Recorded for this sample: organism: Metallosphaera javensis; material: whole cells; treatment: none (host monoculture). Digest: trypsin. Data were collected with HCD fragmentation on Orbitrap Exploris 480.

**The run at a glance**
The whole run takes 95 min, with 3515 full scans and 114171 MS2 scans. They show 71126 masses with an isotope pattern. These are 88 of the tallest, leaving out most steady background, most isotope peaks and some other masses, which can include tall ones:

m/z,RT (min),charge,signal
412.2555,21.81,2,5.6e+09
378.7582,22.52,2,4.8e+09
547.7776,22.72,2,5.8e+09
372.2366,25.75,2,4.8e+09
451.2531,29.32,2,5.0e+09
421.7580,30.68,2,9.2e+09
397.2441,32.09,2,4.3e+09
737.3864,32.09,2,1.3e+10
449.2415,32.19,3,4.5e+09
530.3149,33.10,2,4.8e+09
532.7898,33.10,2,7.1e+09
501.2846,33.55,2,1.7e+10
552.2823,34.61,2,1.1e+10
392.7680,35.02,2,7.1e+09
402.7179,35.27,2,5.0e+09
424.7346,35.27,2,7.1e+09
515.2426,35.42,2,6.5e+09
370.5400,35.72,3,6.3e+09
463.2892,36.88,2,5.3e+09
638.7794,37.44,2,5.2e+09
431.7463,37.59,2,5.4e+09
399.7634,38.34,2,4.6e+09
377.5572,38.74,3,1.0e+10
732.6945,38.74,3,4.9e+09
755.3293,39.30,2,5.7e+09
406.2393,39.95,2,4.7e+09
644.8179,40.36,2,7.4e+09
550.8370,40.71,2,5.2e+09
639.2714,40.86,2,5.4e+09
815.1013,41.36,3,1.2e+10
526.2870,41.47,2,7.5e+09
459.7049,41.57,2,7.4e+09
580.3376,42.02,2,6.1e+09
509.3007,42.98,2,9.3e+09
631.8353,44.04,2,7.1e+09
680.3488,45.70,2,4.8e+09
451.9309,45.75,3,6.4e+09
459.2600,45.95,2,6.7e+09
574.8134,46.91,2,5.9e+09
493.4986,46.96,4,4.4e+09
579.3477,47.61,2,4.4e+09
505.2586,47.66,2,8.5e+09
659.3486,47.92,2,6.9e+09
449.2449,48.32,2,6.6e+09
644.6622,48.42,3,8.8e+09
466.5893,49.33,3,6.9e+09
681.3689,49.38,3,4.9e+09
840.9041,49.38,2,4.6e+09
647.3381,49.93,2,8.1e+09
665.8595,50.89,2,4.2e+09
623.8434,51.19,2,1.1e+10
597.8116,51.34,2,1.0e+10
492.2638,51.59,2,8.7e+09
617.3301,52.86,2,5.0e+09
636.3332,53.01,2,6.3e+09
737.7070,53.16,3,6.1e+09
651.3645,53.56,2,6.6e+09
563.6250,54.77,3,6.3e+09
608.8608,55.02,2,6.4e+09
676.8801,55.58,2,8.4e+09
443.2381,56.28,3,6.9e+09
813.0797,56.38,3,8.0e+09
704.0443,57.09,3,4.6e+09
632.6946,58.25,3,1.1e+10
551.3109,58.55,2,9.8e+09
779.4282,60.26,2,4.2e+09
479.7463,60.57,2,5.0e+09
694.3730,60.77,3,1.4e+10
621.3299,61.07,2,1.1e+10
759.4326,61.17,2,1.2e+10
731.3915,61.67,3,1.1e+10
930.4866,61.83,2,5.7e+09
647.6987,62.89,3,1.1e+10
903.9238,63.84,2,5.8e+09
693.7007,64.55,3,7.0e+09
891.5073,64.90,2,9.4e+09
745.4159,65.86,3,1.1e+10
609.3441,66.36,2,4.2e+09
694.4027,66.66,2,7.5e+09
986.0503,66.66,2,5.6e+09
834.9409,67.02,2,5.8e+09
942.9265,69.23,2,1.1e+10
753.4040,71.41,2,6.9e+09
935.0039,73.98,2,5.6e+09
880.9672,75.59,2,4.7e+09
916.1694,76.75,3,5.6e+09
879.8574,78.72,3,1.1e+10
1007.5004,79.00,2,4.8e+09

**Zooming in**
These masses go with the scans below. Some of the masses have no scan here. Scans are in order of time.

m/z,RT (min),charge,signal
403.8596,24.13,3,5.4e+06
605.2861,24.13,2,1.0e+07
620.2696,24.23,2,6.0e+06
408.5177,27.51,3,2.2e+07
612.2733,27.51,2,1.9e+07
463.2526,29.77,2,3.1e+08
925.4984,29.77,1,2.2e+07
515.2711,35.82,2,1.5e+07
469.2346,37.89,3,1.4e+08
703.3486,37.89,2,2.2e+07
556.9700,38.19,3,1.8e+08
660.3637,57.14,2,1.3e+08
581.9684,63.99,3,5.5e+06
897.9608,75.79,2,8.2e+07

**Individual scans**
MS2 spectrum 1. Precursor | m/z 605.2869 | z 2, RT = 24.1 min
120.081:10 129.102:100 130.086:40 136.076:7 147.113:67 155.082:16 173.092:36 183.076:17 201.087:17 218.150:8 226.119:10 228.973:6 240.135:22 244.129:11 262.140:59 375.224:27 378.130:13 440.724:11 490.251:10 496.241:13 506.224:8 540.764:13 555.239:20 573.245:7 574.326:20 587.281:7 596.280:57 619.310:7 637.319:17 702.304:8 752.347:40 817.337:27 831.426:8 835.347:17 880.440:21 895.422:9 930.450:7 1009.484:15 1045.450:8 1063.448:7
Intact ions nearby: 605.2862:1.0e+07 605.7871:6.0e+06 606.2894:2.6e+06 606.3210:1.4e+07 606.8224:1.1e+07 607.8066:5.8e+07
Annotation:
- 147.113: y1
- 262.140: y2
- 375.224: y3
- 490.251: y4
- 637.319: y5
- 752.347: y6
- 880.440: y7
- 440.724: y7(2+)
- 1009.484: y8
- 540.764: y9(2+)
- 201.087: b2
- 835.347: b7
- 1063.448: b9
- 129.102: y1-H2O
- 130.086: y1-NH3
- 244.129: y2-H2O
- 619.310: y5-H2O
- 496.241: y8-H2O(2+)
- 183.076: b2-H2O
- 555.239: b5-H2O
- 702.304: b6-H2O
- 817.337: b7-H2O
- 1045.450: b9-H2O
- 173.092: a2
- 596.280: prec-H2O(2+)
- 378.130: int(DFD)
- 506.224: int(KDFD)
- 120.081: Imm-F
Possible identities:
* EAEKDFDIDK (99%)

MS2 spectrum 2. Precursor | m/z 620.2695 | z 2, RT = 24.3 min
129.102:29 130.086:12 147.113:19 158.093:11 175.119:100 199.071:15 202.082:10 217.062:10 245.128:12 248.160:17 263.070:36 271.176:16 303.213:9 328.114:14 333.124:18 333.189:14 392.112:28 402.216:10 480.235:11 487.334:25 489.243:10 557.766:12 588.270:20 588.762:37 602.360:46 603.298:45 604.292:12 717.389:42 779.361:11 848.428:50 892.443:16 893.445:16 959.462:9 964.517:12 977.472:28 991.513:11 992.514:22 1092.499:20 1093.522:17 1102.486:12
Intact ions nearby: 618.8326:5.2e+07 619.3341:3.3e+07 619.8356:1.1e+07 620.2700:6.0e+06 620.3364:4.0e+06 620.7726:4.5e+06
Annotation:
- 175.119: y1
- 303.213: y2
- 487.334: y4
- 602.360: y5
- 717.389: y6
- 848.428: y7
- 977.472: y8
- 489.243: y8(2+)
- 1092.499: y9
- 263.070: b2
- 392.112: b3
- 158.093: y1-NH3
- 959.462: y8-H2O
- 480.235: y8-H2O(2+)
- 199.071: b2-CH4SO
- 328.114: b3-CH4SO
- 588.270: prec-CH4SO(2+)
Possible identities:
* M[+15.9949]DEMDDALKR (99%)

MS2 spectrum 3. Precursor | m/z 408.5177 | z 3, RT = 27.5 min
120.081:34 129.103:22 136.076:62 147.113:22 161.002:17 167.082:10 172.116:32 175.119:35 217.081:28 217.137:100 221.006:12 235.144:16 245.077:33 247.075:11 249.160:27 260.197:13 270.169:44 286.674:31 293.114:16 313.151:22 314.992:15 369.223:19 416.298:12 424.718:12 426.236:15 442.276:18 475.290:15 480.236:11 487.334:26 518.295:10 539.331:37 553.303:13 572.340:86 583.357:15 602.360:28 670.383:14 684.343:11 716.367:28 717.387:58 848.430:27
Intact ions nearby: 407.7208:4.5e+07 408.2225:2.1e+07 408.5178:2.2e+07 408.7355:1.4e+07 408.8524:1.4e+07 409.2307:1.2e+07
Relative to scan 2, the neutral mass is about 15.99 Da lighter. Recurring here: that scan's y1, y4, y5, y6 and y7. Shifted by that mass: scan 2's b2 to 247.075.
Annotation:
- 175.119: y1
- 416.298: y3
- 487.334: y4
- 602.360: y5
- 717.387: y6
- 848.430: y7
- 424.718: y7(2+)
- 247.075: b2
- 480.236: y8-H2O(2+)
Possible identities:
* MDEMDDALKR (99%)

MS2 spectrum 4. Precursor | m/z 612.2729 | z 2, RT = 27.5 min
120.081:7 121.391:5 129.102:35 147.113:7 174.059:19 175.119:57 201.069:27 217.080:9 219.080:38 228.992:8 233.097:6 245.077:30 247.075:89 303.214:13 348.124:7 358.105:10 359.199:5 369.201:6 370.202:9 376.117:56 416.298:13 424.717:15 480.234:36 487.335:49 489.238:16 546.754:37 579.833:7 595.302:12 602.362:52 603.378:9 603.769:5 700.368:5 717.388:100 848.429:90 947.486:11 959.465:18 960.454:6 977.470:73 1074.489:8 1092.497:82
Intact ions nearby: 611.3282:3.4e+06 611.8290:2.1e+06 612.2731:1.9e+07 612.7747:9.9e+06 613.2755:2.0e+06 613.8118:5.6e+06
Same neutral mass as scan 3, at another charge and at about the same time. Shared peaks include scan 3's b2, y1, y3, y4, y5, y6, y7 and y7(2+).
Annotation:
- 175.119: y1
- 303.214: y2
- 416.298: y3
- 487.335: y4
- 602.362: y5
- 717.388: y6
- 359.199: y6(2+)
- 848.429: y7
- 424.717: y7(2+)
- 977.470: y8
- 489.238: y8(2+)
- 1092.497: y9
- 546.754: y9(2+)
- 247.075: b2
- 376.117: b3
- 700.368: y6-NH3
- 959.465: y8-H2O
- 960.454: y8-NH3
- 480.234: y8-H2O(2+)
- 1074.489: y9-H2O
- 358.105: b3-H2O
- 219.080: a2
- 348.124: a3
- 217.080: int(DE-CO)
- 245.077: int(DE)
Possible identities:
* MDEMDDALKR (99%)

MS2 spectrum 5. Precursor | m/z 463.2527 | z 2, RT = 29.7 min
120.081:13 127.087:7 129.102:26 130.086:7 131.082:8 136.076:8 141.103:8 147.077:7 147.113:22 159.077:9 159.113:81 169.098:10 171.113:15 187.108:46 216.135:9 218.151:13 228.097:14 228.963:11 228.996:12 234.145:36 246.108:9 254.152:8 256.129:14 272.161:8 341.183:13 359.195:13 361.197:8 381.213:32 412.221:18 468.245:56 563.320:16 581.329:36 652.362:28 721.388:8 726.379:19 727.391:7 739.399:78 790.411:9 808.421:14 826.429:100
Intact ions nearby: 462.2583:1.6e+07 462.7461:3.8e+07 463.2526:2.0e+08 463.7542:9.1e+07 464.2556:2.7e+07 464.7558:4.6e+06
Annotation:
- 147.113: y1
- 234.145: y2
- 381.213: y3
- 468.245: y4
- 581.329: y5
- 652.362: y6
- 739.399: y7
- 826.429: y8
- 187.108: b2
- 129.102: y1-H2O
- 130.086: y1-NH3
- 216.135: y2-H2O
- 563.320: y5-H2O
- 721.388: y7-H2O
- 361.197: y7-H2O(2+)
- 808.421: y8-H2O
- 169.098: b2-H2O
- 256.129: b3-H2O
- 159.113: a2
- 131.082: int(SA-CO)
- 159.077: int(SA)
- 228.097: int(SSA-H2O)
- 246.108: int(SSA)
- 254.152: int(SAL-H2O)
- 272.161: int(SAL)
- 359.195: int(SSAL)
- 120.081: Imm-F
Possible identities:
* VSSALSFSK (99%)

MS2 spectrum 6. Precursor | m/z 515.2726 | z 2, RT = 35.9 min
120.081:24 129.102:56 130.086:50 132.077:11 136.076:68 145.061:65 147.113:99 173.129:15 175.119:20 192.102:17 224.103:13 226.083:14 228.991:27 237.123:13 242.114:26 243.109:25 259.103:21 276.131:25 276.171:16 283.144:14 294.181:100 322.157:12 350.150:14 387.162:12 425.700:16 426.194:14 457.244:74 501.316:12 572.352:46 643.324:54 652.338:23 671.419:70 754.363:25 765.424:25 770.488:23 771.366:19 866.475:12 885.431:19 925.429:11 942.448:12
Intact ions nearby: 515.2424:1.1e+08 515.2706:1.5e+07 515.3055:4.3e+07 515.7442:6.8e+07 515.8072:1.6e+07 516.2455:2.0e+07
Annotation:
- 175.119: y1
- 276.171: y2
- 652.338: y5
- 765.424: y6
- 866.475: y7
- 754.363: b6
- 237.123: a2
- 136.076: Imm-Y
Possible identities:
* YTLNVYTR (99%)
Probable second peptide in the scan: ASTVVANVLR [z=2] - y4 501.316, y5 572.352, y6 671.419, y7 770.488

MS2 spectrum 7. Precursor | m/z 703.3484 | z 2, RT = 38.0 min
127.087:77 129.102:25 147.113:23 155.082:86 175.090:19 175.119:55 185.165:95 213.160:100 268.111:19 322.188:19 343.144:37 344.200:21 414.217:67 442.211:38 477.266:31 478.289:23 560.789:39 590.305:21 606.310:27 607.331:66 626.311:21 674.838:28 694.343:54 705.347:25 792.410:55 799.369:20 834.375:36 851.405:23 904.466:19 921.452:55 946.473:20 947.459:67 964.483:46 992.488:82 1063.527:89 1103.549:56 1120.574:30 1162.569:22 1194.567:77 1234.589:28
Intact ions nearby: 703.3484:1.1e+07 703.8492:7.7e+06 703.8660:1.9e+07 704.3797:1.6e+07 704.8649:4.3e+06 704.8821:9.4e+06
Annotation:
- 175.119: y1
- 322.188: y2
- 478.289: y3
- 607.331: y4
- 851.405: y6
- 964.483: y7
- 1120.574: y9
- 560.789: y9(2+)
- 626.311: y10(2+)
- 674.838: y11(2+)
- 155.082: b2
- 343.144: b4
- 442.211: b5
- 799.369: b8
- 590.305: y4-NH3
- 834.375: y6-NH3
- 946.473: y7-H2O
- 947.459: y7-NH3
- 1103.549: y9-NH3
- 1234.589: y10-NH3
- 268.111: b3-H2O
- 127.087: a2
- 414.217: a5
- 694.343: prec-H2O(2+)
Possible identities:
* GPMGVIEDERFR (99%)
Probable second peptide in the scan: VLMAAESVESGVSK [z=2] - y1 147.113, b2 213.160, b3 344.200, y5 477.266, y6 606.310, y8 792.410, y9 921.452, y10 992.488, y11 1063.527, y12 1194.567

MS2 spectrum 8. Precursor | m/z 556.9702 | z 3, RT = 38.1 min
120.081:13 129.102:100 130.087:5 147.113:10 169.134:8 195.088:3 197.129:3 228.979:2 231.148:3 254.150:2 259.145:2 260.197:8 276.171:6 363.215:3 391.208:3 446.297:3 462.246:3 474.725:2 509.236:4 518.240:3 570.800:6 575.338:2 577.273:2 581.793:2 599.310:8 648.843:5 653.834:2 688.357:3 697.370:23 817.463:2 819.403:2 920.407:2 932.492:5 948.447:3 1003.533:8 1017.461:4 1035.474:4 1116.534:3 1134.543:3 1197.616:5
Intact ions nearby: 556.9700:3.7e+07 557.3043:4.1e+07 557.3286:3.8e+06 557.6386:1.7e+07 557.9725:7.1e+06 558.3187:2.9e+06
Annotation: none
Possible identities: none found

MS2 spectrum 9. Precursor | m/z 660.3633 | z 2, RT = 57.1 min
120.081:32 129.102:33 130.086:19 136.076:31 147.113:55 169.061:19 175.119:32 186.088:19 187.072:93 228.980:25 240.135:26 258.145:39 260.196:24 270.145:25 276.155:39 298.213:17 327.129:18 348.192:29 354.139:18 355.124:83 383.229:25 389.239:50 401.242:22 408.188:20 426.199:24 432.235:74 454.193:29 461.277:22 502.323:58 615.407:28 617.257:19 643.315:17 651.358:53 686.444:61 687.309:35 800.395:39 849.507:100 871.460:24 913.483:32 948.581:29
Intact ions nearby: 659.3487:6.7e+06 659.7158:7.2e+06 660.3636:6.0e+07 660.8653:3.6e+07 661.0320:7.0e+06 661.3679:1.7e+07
Annotation:
- 147.113: y1
- 276.155: y2
- 389.239: y3
- 502.323: y4
- 615.407: y5
- 686.444: y6
- 849.507: y7
- 948.581: y8
- 186.088: b2
- 129.102: y1-H2O
- 130.086: y1-NH3
- 258.145: y2-H2O
- 169.061: b2-NH3
- 354.139: b4-H2O
- 355.124: b4-NH3
- 454.193: b5-NH3
- 617.257: b6-NH3
- 687.309: b7-H2O
- 800.395: b8-H2O
- 913.483: b9-H2O
- 651.358: prec-H2O(2+)
- 187.072: int(GE)
- 298.213: int(AIL)
- 348.192: int(YAI)
- 461.277: int(YAIL)
- 136.076: Imm-Y
Possible identities:
* QGGEVYAILLEK (99%)

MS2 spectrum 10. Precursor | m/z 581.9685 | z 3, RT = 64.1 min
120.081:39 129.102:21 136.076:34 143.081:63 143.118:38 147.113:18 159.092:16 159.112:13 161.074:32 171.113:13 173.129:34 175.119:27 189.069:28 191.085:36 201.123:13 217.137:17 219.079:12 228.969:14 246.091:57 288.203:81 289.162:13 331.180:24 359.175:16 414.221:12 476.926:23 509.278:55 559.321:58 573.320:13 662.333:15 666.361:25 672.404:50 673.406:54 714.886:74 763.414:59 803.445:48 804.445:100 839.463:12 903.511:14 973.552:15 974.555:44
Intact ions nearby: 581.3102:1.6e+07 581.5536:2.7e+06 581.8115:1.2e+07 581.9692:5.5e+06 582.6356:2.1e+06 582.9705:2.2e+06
Annotation:
- 175.119: y1
- 289.162: y2
- 662.333: y5
- 804.445: y6
- 903.511: y7
- 573.320: y9(2+)
- 666.361: y10(2+)
- 714.886: y11(2+)
- 476.926: y11(3+)
- 763.414: y12(2+)
- 509.278: y12(3+)
- 219.079: b2
- 191.085: a2
- 159.092: Imm-W
Possible identities:
* SMPPWEIVK[+14.0157]LMENR (85%)

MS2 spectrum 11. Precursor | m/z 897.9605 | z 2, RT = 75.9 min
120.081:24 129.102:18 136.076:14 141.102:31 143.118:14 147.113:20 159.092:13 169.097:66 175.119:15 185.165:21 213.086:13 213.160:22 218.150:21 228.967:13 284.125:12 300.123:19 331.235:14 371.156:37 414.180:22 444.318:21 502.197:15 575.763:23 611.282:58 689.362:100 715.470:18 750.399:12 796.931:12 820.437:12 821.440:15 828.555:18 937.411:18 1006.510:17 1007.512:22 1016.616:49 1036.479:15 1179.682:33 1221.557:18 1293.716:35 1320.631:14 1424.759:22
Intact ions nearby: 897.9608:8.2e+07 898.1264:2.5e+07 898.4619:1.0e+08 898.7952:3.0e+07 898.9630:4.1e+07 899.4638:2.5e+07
Annotation:
- 147.113: y1
- 218.150: y2
- 331.235: y3
- 444.318: y4
- 715.470: y7
- 828.555: y8
- 1016.616: y10
- 1179.682: y11
- 1293.716: y12
- 1424.759: y13
- 796.931: y15(2+)
- 300.123: b3
- 371.156: b4
- 502.197: b5
- 129.102: y1-H2O
- 284.125: int(DPA)
- 414.180: int(PAMN)
- 136.076: Imm-Y
Possible identities:
* SDPAMNYGMLTAVLLAK (99%)

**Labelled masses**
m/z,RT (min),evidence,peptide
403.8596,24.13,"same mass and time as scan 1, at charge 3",EAEKDFDIDK
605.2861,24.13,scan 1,EAEKDFDIDK
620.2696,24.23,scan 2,M[+15.9949]DEMDDALKR
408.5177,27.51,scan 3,MDEMDDALKR
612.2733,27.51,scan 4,MDEMDDALKR
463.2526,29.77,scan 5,VSSALSFSK
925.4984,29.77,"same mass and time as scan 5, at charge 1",VSSALSFSK
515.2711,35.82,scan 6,YTLNVYTR
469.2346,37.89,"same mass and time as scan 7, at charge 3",GPMGVIEDERFR
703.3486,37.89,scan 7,GPMGVIEDERFR
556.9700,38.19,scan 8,not assigned
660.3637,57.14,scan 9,QGGEVYAILLEK
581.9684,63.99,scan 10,SMPPWEIVK[+14.0157]LMENR
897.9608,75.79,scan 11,SDPAMNYGMLTAVLLAK